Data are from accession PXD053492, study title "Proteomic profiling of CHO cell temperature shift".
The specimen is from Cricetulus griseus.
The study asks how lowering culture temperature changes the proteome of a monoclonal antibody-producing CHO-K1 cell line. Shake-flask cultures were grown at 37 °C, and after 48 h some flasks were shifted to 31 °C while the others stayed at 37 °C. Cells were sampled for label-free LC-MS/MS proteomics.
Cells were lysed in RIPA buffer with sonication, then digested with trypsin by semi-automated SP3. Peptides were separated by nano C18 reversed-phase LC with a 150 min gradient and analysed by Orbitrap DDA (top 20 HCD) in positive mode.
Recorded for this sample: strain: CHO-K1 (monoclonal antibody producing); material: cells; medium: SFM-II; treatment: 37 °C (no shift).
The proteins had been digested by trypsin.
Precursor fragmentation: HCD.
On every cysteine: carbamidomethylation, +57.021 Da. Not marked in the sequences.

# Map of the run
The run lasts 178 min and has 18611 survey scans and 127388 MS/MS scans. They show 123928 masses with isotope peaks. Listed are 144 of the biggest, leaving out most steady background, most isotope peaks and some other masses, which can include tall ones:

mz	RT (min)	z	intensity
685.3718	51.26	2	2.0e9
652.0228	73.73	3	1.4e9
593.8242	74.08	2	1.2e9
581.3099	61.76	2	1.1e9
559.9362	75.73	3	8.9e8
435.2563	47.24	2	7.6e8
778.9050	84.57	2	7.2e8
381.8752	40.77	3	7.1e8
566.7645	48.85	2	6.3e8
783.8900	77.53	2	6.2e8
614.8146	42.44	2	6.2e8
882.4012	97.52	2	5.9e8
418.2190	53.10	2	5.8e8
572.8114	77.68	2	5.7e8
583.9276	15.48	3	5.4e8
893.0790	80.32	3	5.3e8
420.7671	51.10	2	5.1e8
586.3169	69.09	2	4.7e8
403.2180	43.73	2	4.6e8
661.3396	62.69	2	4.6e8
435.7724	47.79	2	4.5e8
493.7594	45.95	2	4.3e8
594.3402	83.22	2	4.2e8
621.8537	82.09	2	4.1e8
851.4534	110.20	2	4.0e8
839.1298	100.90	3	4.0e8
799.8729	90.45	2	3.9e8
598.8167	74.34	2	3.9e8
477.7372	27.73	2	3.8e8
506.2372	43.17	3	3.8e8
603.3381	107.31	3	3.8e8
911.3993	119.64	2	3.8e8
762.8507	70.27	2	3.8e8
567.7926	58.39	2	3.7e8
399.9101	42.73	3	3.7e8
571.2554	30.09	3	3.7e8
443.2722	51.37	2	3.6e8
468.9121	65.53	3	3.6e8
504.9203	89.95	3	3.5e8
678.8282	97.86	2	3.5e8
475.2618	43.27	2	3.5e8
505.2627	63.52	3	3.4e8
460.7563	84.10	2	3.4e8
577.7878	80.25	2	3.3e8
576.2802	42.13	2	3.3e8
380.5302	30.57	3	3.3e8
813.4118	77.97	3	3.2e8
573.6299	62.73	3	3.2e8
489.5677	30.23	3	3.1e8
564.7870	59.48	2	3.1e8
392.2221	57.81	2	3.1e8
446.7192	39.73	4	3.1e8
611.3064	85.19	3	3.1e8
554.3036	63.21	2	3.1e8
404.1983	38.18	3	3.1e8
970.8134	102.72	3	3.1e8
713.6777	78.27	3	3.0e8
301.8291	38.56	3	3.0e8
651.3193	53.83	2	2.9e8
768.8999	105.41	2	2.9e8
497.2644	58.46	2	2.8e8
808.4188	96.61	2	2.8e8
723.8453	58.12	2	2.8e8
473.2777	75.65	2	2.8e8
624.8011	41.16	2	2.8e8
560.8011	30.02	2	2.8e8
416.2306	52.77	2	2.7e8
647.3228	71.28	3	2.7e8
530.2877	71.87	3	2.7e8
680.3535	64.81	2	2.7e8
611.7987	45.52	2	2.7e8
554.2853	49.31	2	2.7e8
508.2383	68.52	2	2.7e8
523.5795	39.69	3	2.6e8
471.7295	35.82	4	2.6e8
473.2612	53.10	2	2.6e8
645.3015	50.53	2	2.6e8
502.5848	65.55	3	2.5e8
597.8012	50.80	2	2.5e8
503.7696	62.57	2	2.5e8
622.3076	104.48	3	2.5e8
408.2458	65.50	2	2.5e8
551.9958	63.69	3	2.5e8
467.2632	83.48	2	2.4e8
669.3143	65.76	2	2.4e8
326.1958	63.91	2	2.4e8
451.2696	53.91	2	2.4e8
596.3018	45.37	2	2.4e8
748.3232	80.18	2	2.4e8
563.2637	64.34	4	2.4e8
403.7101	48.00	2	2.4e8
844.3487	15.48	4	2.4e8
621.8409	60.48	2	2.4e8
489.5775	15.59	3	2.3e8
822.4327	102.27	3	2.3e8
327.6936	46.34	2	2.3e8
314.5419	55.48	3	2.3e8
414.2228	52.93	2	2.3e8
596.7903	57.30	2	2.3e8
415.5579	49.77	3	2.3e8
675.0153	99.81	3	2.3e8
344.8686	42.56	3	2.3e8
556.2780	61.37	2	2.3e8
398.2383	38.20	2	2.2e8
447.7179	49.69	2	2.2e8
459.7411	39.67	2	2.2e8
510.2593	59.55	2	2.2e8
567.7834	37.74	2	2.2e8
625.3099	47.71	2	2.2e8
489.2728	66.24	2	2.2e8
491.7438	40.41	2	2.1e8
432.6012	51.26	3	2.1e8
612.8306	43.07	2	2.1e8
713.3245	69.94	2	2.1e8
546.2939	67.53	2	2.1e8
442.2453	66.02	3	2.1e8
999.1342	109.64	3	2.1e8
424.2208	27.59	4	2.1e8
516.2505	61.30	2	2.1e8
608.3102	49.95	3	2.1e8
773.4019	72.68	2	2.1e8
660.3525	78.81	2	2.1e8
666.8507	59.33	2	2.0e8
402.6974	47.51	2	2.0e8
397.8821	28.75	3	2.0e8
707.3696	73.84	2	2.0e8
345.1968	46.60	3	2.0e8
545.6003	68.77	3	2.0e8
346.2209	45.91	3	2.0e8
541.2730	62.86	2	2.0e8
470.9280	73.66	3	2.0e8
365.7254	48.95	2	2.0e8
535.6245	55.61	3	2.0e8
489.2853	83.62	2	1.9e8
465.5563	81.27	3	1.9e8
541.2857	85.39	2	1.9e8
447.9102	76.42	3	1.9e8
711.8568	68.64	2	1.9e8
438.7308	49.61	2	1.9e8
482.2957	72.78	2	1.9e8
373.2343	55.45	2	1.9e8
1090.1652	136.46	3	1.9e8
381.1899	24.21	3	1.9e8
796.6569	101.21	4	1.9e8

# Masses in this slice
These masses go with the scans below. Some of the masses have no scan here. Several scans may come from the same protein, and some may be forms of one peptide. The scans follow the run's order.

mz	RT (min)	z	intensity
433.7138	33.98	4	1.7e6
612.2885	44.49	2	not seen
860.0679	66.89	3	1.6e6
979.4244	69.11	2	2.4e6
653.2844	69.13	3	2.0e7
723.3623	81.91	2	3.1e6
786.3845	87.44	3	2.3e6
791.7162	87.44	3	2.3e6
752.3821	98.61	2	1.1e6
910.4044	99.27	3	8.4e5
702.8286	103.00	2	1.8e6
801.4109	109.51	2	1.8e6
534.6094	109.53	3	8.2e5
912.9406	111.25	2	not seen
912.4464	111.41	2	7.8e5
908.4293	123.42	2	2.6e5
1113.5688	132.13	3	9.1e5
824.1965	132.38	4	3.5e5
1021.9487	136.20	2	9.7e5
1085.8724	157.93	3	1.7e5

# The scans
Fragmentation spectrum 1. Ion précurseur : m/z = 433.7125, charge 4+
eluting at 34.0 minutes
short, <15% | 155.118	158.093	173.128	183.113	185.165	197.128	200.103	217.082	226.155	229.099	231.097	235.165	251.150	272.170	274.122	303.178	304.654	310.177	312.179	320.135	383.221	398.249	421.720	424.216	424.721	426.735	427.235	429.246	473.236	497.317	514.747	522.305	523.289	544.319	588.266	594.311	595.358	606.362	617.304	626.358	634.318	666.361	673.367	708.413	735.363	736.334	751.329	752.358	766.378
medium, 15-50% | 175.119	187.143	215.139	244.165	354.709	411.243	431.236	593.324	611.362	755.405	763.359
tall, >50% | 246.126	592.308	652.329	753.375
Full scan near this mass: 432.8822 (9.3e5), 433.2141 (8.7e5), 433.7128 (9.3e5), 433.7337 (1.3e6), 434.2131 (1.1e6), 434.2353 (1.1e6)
Leading candidate: SKQEYDESGPSIVHR
Reliability: 90%
Source protein: Actin, cytoplasmic 1 (ACTB, P48975)
Peak identities:
354.709,y6++
175.119,y1+
411.243,y3+
611.362,y5+
312.179,y2+
383.221,y7++
473.236,b4+
708.413,y6+
426.735,y8++
751.329,b6+
158.093,y1-NH3+

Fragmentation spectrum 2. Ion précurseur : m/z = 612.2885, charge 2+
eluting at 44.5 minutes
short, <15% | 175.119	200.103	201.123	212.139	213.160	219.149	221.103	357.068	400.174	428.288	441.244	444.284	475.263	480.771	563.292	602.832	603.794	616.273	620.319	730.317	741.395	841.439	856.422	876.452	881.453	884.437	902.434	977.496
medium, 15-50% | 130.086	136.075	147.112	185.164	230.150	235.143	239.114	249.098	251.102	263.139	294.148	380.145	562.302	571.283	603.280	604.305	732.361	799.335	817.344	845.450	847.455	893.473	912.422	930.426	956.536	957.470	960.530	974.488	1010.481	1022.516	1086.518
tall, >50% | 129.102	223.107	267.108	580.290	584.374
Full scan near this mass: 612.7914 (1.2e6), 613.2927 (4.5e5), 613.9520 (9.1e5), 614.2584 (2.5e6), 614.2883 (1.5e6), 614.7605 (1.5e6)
Leading candidate: HETTFNSIM[+15.9949]K
Reliability: 99%
Source protein: Actin, cytoplasmic 1 (ACTB, P48975)
Peak identities:
267.108,b2+
580.290,p-CH4SO++
129.102,y1-H2O+
957.470,y8+
147.112,y1+
893.473,y8-CH4SO+
249.098,b2-H2O+
239.114,a2+
294.148,y2+
817.344,b7+
603.280,p-H2O++
1022.516,y9-CH4SO+
130.086,y1-NH3+
1086.518,y9+
799.335,b7-H2O+
230.150,y2-CH4SO+
912.422,b8-H2O+
930.426,b8+
730.317,b6+
902.434,a8+
400.174,b7-H2O++
856.422,y7+
616.273,b5+

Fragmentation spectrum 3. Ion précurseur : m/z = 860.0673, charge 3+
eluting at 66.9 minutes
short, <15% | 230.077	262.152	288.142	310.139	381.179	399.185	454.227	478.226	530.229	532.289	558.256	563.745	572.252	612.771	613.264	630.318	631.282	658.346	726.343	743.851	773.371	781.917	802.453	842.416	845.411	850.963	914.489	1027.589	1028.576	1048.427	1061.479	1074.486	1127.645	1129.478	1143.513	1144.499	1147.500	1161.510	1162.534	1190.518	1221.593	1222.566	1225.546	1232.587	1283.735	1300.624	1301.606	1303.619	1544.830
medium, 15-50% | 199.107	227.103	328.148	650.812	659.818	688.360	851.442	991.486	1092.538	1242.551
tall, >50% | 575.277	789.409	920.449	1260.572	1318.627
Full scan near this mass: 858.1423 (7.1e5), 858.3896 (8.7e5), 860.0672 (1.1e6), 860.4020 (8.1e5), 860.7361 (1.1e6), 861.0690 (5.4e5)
Leading candidate: IKDDGTSQNDSVPETAMTLPSESR
Reliability: 99%
Source protein: Leucine-rich repeat-containing protein 40 (Lrrc40, G3HB92)
Peak identities:
575.277,y5+
1318.627,y12+
789.409,y7+
1260.572,b12+
920.449,y8+
659.818,y12++
1092.538,y10+
688.360,y6+
991.486,y9+
650.812,y12-H2O++
227.103,PE internal
1242.551,b12-H2O+
199.107,PE-CO internal
328.148,PET internal
1161.510,b11+
399.185,DSVP internal
1143.513,b11-H2O+
310.139,PET-H2O internal
1221.593,y11+
262.152,y2+
530.229,PETAM internal
572.252,b11-H2O++
454.227,b4-H2O+
1300.624,y12-H2O+
1074.486,b10+
288.142,y5++
845.411,b8+
230.077,ND internal
558.256,y5-NH3+
1301.606,y12-NH3+
478.226,y4+
630.318,b6+
743.851,b14++

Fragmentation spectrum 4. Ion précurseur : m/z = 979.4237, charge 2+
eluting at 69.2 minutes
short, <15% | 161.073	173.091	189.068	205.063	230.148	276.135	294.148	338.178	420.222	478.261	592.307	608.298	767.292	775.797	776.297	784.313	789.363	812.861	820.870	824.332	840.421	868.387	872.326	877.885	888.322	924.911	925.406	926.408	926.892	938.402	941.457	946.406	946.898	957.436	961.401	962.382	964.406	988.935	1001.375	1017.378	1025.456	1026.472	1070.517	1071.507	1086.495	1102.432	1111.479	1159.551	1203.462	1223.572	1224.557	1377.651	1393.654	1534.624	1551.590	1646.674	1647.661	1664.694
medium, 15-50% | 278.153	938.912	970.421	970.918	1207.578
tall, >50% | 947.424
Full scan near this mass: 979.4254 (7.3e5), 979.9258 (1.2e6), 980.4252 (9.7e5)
Compared with scan 2, this peptide measures about 734.27 Da heavier. Shared peaks include scan 2's y2+ and y9+. Moved by the same mass: scan 2's b2+ to 1001.375 (b9+ here), b7+ to 1551.590 (b14+ here), b8+ to 1664.694 (b15+ here).
Leading candidate: GMESCGIHETTFNSIM[+15.9949]K
Reliability: 90%
Source protein: Actin, cytoplasmic 1 (ACTB, P48975)
Peak identities:
947.424,p-CH4SO++
970.918,p-NH3++
970.421,p-H2O++
294.148,y2+
1223.572,y10+
872.326,b8+
230.148,y2-CH4SO+
776.297,b14++
1551.590,b14+
1086.495,y9+
1647.661,b15-NH3+
1102.432,b10+
1001.375,b9+
820.870,y14++
1664.694,b15+
1393.654,y12+
767.292,b14-H2O++
608.298,y5+
824.332,b15-NH3++
189.068,b2+
1646.674,b15-H2O+
1534.624,b14-NH3+
161.073,a2+
1203.462,b11+
276.135,y2-H2O+

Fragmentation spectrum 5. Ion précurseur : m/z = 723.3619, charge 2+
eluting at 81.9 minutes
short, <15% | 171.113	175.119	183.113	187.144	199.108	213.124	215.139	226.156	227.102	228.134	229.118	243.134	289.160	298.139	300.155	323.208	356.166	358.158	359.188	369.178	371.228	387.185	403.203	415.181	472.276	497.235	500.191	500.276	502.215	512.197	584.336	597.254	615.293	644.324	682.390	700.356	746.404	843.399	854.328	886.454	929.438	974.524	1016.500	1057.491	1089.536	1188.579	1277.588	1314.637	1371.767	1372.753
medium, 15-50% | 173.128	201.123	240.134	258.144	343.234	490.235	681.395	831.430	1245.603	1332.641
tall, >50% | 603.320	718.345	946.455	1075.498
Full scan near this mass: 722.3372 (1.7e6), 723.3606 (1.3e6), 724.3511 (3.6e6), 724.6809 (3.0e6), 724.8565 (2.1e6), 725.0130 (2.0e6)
Leading candidate: LSGLEDLDLSNNR
Reliability: 99%
Source protein: Leucine-rich repeat-containing protein 40 (Lrrc40, G3HB92)
Peak identities:
1075.498,y9+
718.345,y6+
946.455,y8+
603.320,y5+
240.134,b3-H2O+
831.430,y7+
490.235,y4+
201.123,b2+
1245.603,y11+
258.144,b3+
343.234,a4+
173.128,a2+
1332.641,y12+
175.119,y1+
1188.579,y10+
403.203,y3+
1057.491,y9-H2O+
171.113,GL internal
229.118,DL internal
243.134,LE internal
215.139,LE-CO internal
183.113,b2-H2O+
387.185,SGLE internal
615.293,b6+
371.228,b4+
300.155,GLE internal
929.438,y8-NH3+
843.399,b8+
358.158,LED internal
289.160,y2+
415.181,GLED internal
1314.637,y12-H2O+

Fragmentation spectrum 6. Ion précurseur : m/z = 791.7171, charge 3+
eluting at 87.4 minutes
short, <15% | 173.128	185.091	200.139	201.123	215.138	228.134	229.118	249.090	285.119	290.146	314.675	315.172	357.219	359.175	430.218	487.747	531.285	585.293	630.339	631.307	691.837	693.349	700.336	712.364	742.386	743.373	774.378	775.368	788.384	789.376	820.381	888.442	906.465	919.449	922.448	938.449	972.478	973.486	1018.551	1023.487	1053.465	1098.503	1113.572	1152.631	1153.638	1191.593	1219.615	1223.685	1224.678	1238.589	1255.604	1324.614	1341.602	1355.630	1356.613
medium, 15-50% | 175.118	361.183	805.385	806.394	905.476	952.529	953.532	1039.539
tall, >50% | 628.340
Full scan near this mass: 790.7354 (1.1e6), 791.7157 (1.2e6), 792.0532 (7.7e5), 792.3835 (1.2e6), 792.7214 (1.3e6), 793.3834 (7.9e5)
Leading candidate: KDLYANN[+0.9840]VLSGGTTM[+15.9949]YPGIADR
Reliability: 50%
Other contenders: KDLYAN[+0.9840]NVLSGGTTM[+15.9949]YPGIADR (35%); other (15%)
The doubt is over which residue is modified.
Source protein: a variant or close relative of Actin, cytoplasmic 1 (ACTB, P48975)
Peak identities (first sequence):
628.340,y6+
175.118,y1+
361.183,y3+
314.675,y6++
919.449,b8+
531.285,y5+
774.378,y7-NH3+
820.381,b7+
938.449,y8+
1341.602,y13+
290.146,y2+
357.219,b3+

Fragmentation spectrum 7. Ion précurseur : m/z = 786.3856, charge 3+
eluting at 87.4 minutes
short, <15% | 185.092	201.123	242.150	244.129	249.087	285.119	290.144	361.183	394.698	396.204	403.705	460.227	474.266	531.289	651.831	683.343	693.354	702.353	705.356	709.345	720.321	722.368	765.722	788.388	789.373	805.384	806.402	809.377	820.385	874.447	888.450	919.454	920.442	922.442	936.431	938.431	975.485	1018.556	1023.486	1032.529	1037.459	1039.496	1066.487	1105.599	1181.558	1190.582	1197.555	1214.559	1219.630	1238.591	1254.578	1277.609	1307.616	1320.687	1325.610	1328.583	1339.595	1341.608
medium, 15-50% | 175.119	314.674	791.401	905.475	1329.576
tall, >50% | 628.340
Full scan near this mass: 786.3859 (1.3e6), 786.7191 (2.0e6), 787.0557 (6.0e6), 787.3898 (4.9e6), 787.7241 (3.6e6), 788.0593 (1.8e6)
Leading candidate: KDLYANN[+0.9840]VLSGGTTMYPGIADR
Reliability: 90%
Other contenders: KDLYAN[+0.9840]NVLSGGTTMYPGIADR (5%)
The doubt is over which residue is modified.
Source protein: a variant or close relative of Actin, cytoplasmic 1 (ACTB, P48975)
Peak identities (first sequence):
628.340,y6+
791.401,y7+
314.674,y6++
175.119,y1+
922.442,y8+
361.183,y3+
919.454,b8+
531.289,y5+
1023.486,y9+
820.385,b7+
1032.529,b9+
242.150,GIA internal
1238.591,y12+
1325.610,y13+
1181.558,y11+
244.129,b2+
290.144,y2+
460.227,b8++
396.204,y7++
705.356,b6+
201.123,LS internal
1307.616,y13-H2O+
709.345,b14-H2O++
474.266,y4+

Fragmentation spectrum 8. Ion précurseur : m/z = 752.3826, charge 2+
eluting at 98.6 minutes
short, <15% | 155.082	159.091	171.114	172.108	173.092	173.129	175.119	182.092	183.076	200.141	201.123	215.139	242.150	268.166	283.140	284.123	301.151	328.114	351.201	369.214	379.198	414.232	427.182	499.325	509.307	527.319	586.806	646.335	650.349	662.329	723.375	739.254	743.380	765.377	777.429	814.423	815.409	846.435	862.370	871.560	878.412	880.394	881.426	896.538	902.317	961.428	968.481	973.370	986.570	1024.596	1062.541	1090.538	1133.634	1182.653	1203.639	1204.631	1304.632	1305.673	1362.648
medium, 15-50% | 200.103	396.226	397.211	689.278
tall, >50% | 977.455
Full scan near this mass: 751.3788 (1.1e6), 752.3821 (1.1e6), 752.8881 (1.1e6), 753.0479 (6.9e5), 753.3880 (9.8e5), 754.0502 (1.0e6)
Leading candidate: QATLIPDDVFDAAK
Reliability: 99%
Source protein: Leucine-rich repeat-containing protein 40 (Lrrc40, G3HB92)
Peak identities:
977.455,y9+
200.103,b2+
689.278,PDDVFD internal
397.211,b4-NH3+
396.226,b4-H2O+
1090.538,y10+
283.140,b3-H2O+
509.307,b5-H2O+
301.151,b3+
743.380,p-H2O++
172.108,a2+
201.123,y2-NH3+
284.123,b3-NH3+
155.082,AT-H2O internal
414.232,b4+
182.092,b2-H2O+
650.349,y6+
173.092,AT internal
183.076,b2-NH3+
427.182,PDDV internal
328.114,PDD internal
527.319,b5+
200.141,y2-H2O+
499.325,a5+
765.377,y7+
880.394,y8+
215.139,TL internal

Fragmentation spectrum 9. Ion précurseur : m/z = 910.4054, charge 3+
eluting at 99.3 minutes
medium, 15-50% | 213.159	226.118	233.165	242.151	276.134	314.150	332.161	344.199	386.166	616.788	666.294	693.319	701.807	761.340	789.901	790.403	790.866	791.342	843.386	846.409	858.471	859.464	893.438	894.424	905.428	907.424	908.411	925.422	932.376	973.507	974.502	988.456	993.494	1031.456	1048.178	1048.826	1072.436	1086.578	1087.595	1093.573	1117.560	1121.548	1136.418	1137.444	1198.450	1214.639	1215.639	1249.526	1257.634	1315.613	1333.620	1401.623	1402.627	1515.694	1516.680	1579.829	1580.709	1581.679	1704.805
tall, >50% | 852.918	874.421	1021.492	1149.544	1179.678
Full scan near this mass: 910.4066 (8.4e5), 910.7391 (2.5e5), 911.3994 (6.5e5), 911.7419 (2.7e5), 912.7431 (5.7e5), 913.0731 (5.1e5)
Leading candidate: FRCPEALFQPSFLGM[+15.9949]ESCGIHET
Reliability: 90%
Source protein: Actin, cytoplasmic 1 (ACTB, P48975)
Peak identities:
1149.544,b9+
874.421,b7+
1021.492,b8+
1136.418,y10+
761.340,b6+
386.166,y3+
993.494,a8+
1072.436,y10-CH4SO+
332.161,PSF internal
314.150,PSF-H2O internal
932.376,y8+
1121.548,a9+
1249.526,y11+
1333.620,b11+
1315.613,b11-H2O+

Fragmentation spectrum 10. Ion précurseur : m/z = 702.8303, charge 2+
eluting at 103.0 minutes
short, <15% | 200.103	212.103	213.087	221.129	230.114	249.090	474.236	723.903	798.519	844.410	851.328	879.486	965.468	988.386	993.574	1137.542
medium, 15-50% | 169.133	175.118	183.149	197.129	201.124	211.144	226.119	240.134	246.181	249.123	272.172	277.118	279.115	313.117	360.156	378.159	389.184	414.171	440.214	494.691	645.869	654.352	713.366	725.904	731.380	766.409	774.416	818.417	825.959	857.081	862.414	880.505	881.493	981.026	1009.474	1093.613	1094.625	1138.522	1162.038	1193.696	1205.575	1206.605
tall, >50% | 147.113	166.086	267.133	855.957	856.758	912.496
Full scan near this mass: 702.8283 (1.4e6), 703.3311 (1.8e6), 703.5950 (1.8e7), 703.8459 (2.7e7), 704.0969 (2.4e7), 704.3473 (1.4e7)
Leading candidate: EKMTQIMFETF
Reliability: 99%
Source protein: Actin, cytoplasmic 1 (ACTB, P48975)
Peak identities:
267.133,y2+
166.086,y1+
249.123,y2-H2O+
731.380,b6+
240.134,b2-H2O+
1138.522,b9+
713.366,b6-H2O+
862.414,b7+
389.184,b3+
1009.474,b8+
474.236,MTQI internal
844.410,b7-H2O+

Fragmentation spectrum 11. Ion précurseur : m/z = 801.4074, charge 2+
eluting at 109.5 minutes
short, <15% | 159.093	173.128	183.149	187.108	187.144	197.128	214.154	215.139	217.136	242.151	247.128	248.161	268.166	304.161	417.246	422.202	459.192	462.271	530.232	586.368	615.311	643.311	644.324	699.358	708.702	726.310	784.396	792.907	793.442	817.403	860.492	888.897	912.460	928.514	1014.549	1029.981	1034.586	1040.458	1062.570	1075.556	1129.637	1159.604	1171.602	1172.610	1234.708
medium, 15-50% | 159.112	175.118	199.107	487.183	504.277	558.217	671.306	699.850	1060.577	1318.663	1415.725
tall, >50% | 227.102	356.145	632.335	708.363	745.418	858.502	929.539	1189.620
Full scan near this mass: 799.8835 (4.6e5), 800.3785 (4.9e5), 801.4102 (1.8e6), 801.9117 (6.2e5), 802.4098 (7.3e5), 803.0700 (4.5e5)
Leading candidate: SVPEEMALLQSLER
Reliability: 99%
Source protein: Leucine-rich repeat-containing protein 40 (Lrrc40, G3HB92)
Peak identities:
708.363,y12++
356.145,PEE internal
745.418,y6+
929.539,y8+
227.102,PE internal
858.502,y7+
1189.620,y10+
632.335,y5+
159.112,a2+
1060.577,y9+
199.107,PE-CO internal
1415.725,y12+
504.277,y4+
671.306,PEEMAL internal
487.183,PEEM internal
1318.663,y11+
558.217,PEEMA internal
175.118,y1+
699.850,y12-NH3++
699.358,y12-H2O++
187.108,b2+
304.161,y2+
726.310,b7-H2O+
214.154,LQ-CO internal
417.246,y3+
242.151,LQ internal
1172.610,y10-H2O+ isotope
1171.602,y10-H2O+
197.128,VP internal
615.311,y5-NH3+

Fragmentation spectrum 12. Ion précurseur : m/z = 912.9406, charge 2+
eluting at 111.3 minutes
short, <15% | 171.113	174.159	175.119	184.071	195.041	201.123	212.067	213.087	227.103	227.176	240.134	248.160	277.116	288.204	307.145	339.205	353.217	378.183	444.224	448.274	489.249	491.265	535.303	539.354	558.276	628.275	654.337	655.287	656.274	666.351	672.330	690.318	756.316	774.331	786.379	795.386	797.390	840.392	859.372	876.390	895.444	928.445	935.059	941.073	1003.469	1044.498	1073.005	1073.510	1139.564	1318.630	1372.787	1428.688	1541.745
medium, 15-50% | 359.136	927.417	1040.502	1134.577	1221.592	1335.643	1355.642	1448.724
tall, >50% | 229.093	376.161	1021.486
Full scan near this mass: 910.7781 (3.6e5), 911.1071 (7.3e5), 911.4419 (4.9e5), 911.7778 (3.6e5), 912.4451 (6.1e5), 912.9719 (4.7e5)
Leading candidate: NNFLNSLPEEMSSLTK via the M+1 peak
Reliability: 99%
Source protein: Leucine-rich repeat-containing protein 40 (Lrrc40, G3HB92)
Peak identities:
1021.486,y9+
376.161,b3+
229.093,b2+
1335.643,y12+
1448.724,y13+
1221.592,y11+
1134.577,y10+
359.136,b3-NH3+
212.067,b2-NH3+
535.303,y5+
795.386,y7+
489.249,b4+
666.351,y6+
1318.630,y12-NH3+
448.274,y4+
201.123,SL internal
690.318,b6+
248.160,y2+
1003.469,y9-H2O+
786.379,b7-NH3+
227.103,PE internal

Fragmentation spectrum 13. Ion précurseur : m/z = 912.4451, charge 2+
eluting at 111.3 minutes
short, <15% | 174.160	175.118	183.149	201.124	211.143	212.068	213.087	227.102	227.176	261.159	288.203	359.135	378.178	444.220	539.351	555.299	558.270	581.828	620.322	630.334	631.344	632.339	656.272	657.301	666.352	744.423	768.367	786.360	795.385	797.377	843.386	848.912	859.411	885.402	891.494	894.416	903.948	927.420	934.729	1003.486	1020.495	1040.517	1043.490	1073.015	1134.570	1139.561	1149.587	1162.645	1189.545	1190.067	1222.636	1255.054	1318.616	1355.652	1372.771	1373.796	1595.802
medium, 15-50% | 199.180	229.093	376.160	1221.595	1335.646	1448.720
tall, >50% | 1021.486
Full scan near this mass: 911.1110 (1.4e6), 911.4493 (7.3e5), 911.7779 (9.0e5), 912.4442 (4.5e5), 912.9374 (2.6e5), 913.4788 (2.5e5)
Leading candidate: NNFLNSLPEEMSSLTK
Reliability: 99%
Source protein: Leucine-rich repeat-containing protein 40 (Lrrc40, G3HB92)
Peak identities:
1021.486,y9+
376.160,b3+
229.093,b2+
1335.646,y12+
1221.595,y11+
1448.720,y13+
1134.570,y10+
359.135,b3-NH3+
183.149,LP-CO internal
795.385,y7+
227.102,PE internal
1595.802,y14+
211.143,LP internal
666.352,y6+
261.159,FL internal
903.948,p-NH3++
1318.616,y12-NH3+
201.124,SL internal
212.068,b2-NH3+
1003.486,y9-H2O+

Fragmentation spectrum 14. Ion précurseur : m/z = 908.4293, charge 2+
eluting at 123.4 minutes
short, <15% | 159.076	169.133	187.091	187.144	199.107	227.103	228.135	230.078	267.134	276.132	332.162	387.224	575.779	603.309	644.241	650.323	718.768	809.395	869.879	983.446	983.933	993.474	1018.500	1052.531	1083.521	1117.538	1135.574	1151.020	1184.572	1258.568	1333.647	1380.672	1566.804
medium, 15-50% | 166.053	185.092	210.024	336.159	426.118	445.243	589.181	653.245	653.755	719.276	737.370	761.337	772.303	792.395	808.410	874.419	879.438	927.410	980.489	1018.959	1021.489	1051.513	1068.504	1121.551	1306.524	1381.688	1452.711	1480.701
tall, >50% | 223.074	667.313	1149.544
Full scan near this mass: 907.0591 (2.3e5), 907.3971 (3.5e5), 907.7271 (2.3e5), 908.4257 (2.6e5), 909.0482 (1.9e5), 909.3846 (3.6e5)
Relative to scan 9, the neutral mass is about 913.35 Da lighter. Recurring here: scan 9's b6+, b7+, b8+, b9+ and b11+. Moved by the same mass: that scan's y10+ to 223.074 (y2+ here).
Leading candidate: FRCPEALFQPSFLGM[+15.9949]
Reliability: 99%
Source protein: Actin, cytoplasmic 1 (ACTB, P48975)
Peak identities:
1149.544,b9+
667.313,y6+
223.074,y2+
1121.551,a9+
1021.489,b8+
874.419,b7+
336.159,y3+
1480.701,b12+
166.053,y1+
1452.711,a12+
761.337,b6+
445.243,PSFL internal
332.162,PSF internal
603.309,y6-CH4SO+
159.076,y2-CH4SO+
1333.647,b11+

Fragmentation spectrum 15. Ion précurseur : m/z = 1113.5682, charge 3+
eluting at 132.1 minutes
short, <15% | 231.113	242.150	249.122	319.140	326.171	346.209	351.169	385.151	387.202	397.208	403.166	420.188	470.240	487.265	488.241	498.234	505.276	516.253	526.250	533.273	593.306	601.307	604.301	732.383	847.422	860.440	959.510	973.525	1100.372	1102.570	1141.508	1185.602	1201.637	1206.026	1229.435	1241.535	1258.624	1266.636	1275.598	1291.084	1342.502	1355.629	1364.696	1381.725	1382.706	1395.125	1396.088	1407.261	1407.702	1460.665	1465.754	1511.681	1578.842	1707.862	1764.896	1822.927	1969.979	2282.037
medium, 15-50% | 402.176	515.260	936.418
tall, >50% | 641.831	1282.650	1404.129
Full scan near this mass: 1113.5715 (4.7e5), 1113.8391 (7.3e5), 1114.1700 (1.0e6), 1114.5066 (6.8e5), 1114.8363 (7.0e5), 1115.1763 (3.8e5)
Leading candidate: LMENLSTLDLQNNDLLQVPPELGNCVQLR via the M+2 peak
Reliability: 55%
Other contenders: other (45%)
Source protein: Leucine-rich repeat-containing protein 40 (Lrrc40, G3HB92), if the peptide is right
Peak identities:
1282.650,y11+
641.831,y11++
1364.696,y12-NH3+
601.307,b5+
1185.602,y10+
593.306,y10++
959.510,y8+
1381.725,y12+
397.208,PELG internal
1258.624,b11+

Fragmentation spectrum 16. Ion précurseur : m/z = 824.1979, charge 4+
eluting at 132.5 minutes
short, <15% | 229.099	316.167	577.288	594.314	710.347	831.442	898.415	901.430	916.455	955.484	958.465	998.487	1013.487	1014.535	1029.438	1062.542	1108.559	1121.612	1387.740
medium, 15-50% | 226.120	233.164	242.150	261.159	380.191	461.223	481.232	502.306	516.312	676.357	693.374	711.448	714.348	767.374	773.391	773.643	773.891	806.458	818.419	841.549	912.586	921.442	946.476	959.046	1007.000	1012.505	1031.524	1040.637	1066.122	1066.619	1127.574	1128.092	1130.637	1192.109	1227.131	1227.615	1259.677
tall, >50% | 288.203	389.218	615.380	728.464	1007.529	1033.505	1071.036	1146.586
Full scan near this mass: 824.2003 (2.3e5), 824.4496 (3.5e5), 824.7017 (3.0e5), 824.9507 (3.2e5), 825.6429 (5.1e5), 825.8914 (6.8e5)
Leading candidate: ELHLGENQIETLGAEHLQQLQAILVLDLR
Reliability: 99%
Source protein: Leucine-rich repeat-containing protein 40 (Lrrc40, G3HB92)
Peak identities:
728.464,y6+
615.380,y5+
1071.036,b19++
288.203,y2+
921.442,b8+
841.549,y7+
912.586,y8+
1127.574,b20++
516.312,y4+
242.150,QI internal
1066.619,y19++ isotope
1227.131,b22++
818.419,b22+++
1007.000,b18++
461.223,b8++
714.348,b19+++
711.448,y6-NH3+
959.046,y17++
1130.637,y20++
1040.637,y9+
380.191,b3+
1066.122,y19++
998.487,b18-NH3++
1121.612,y20-H2O++
Probably mixed in: FLQLLSDLEELEAK, 2+, precursor 824.44. Ions: b2+ 261.159, b3+ 389.218, y7+ 831.442, y8+ 946.476, y9+ 1033.505, y10+ 1146.586, y11+ 1259.677

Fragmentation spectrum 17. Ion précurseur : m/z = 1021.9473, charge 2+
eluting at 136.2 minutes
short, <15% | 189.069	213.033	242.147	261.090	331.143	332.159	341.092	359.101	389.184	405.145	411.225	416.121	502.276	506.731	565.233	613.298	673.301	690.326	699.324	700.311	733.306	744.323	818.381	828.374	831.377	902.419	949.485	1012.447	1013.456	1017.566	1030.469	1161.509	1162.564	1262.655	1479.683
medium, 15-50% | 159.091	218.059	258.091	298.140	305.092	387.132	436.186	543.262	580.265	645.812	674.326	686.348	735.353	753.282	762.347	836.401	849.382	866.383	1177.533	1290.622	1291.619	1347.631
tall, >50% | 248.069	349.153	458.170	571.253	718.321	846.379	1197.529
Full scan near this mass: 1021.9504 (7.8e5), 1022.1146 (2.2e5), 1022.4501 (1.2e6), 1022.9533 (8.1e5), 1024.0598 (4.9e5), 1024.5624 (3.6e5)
Leading candidate: CPEALFQPSFLGMESCGI
Reliability: 99%
Source protein: Actin, cytoplasmic 1 (ACTB, P48975)
Peak identities:
846.379,b7+
349.153,y3+
718.321,b6+
571.253,b5+
248.069,SC internal
1197.529,y11+
458.170,b4+
436.186,y4+
387.132,b3+
1347.631,b12+
1177.533,b10+
218.059,CG internal
753.282,y7+
543.262,a5+
298.140,PEA internal
866.383,y8+
1291.619,b11+ isotope
258.091,b2+
1290.622,b11+
686.348,PEALFQ internal
305.092,SCG internal
1013.456,y9+
1030.469,b9+
818.381,a7+
690.326,a6+
331.143,y3-H2O+
261.090,ME internal
411.225,PEAL internal
332.159,PSF internal
828.374,b7-H2O+
189.069,GM internal
1012.447,b9-H2O+
565.233,y5+
405.145,GMES internal
700.311,b6-H2O+

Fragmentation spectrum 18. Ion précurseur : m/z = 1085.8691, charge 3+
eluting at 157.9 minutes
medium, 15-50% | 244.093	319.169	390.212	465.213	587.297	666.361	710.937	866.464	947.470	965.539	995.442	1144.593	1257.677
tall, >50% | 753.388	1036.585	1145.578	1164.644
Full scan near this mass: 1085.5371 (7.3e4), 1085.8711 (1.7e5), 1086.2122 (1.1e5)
Leading candidate: MTQIM[+15.9949]FEAFNTPAM[+15.9949]YVAIQAVLSLYASGR
Reliability: 60%
Other contenders: M[+15.9949]TQIMFEAFNTPAM[+15.9949]YVAIQAVLSLYASGR (20%); M[+15.9949]TQIM[+15.9949]FEAFNTPAMYVAIQAVLSLYASGR (10%)
The doubt is over which residue is modified.
Source protein: a variant or close relative of Actin, cytoplasmic 1 (ACTB, P48975)
Peak identities (first sequence):
753.388,y7+
1164.644,y11+
1036.585,y10+
1144.593,y21++
965.539,y9+
666.361,y6+
866.464,y8+
390.212,y4+
319.169,y3+

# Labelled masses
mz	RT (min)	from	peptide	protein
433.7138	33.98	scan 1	SKQEYDESGPSIVHR	ACTB
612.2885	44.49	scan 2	HETTFNSIM[+15.9949]K	ACTB
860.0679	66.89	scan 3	IKDDGTSQNDSVPETAMTLPSESR	Lrrc40
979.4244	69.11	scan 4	GMESCGIHETTFNSIM[+15.9949]K	ACTB
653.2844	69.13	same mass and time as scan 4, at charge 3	GMESCGIHETTFNSIM[+15.9949]K	ACTB
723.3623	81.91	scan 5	LSGLEDLDLSNNR	Lrrc40
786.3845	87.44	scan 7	KDLYANN[+0.9840]VLSGGTTMYPGIADR (site uncertain)	a variant or close relative of ACTB
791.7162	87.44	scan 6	KDLYANN[+0.9840]VLSGGTTM[+15.9949]YPGIADR (site uncertain)	a variant or close relative of ACTB
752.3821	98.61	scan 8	QATLIPDDVFDAAK	Lrrc40
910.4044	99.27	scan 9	FRCPEALFQPSFLGM[+15.9949]ESCGIHET	ACTB
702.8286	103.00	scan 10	EKMTQIMFETF	ACTB
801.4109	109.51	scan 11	SVPEEMALLQSLER	Lrrc40
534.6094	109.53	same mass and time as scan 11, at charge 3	SVPEEMALLQSLER	Lrrc40
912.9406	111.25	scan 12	NNFLNSLPEEMSSLTK via the M+1 peak	Lrrc40
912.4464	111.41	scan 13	NNFLNSLPEEMSSLTK	Lrrc40
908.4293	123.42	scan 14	FRCPEALFQPSFLGM[+15.9949]	ACTB
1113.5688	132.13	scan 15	LMENLSTLDLQNNDLLQVPPELGNCVQLR via the M+2 peak (uncertain)	Lrrc40, if the peptide is right
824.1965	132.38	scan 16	ELHLGENQIETLGAEHLQQLQAILVLDLR	Lrrc40
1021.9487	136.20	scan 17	CPEALFQPSFLGMESCGI	ACTB
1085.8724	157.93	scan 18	MTQIM[+15.9949]FEAFNTPAM[+15.9949]YVAIQAVLSLYASGR (site uncertain)	a variant or close relative of ACTB

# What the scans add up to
- Scans 1, 2, 4, 6, 7, 9, 10, 14, 17 and 18: 9 peptides of Actin, cytoplasmic 1 (ACTB, P48975) or of its close relatives.
- Scans 3, 5, 8, 11, 12, 13 and 16: 6 peptides of Leucine-rich repeat-containing protein 40 (Lrrc40, G3HB92). These scans cover residues 173-185, 269-297, 303-316, 369-392, 410-423 and 481-496 of its 602 residues. Scan 15 may belong here too.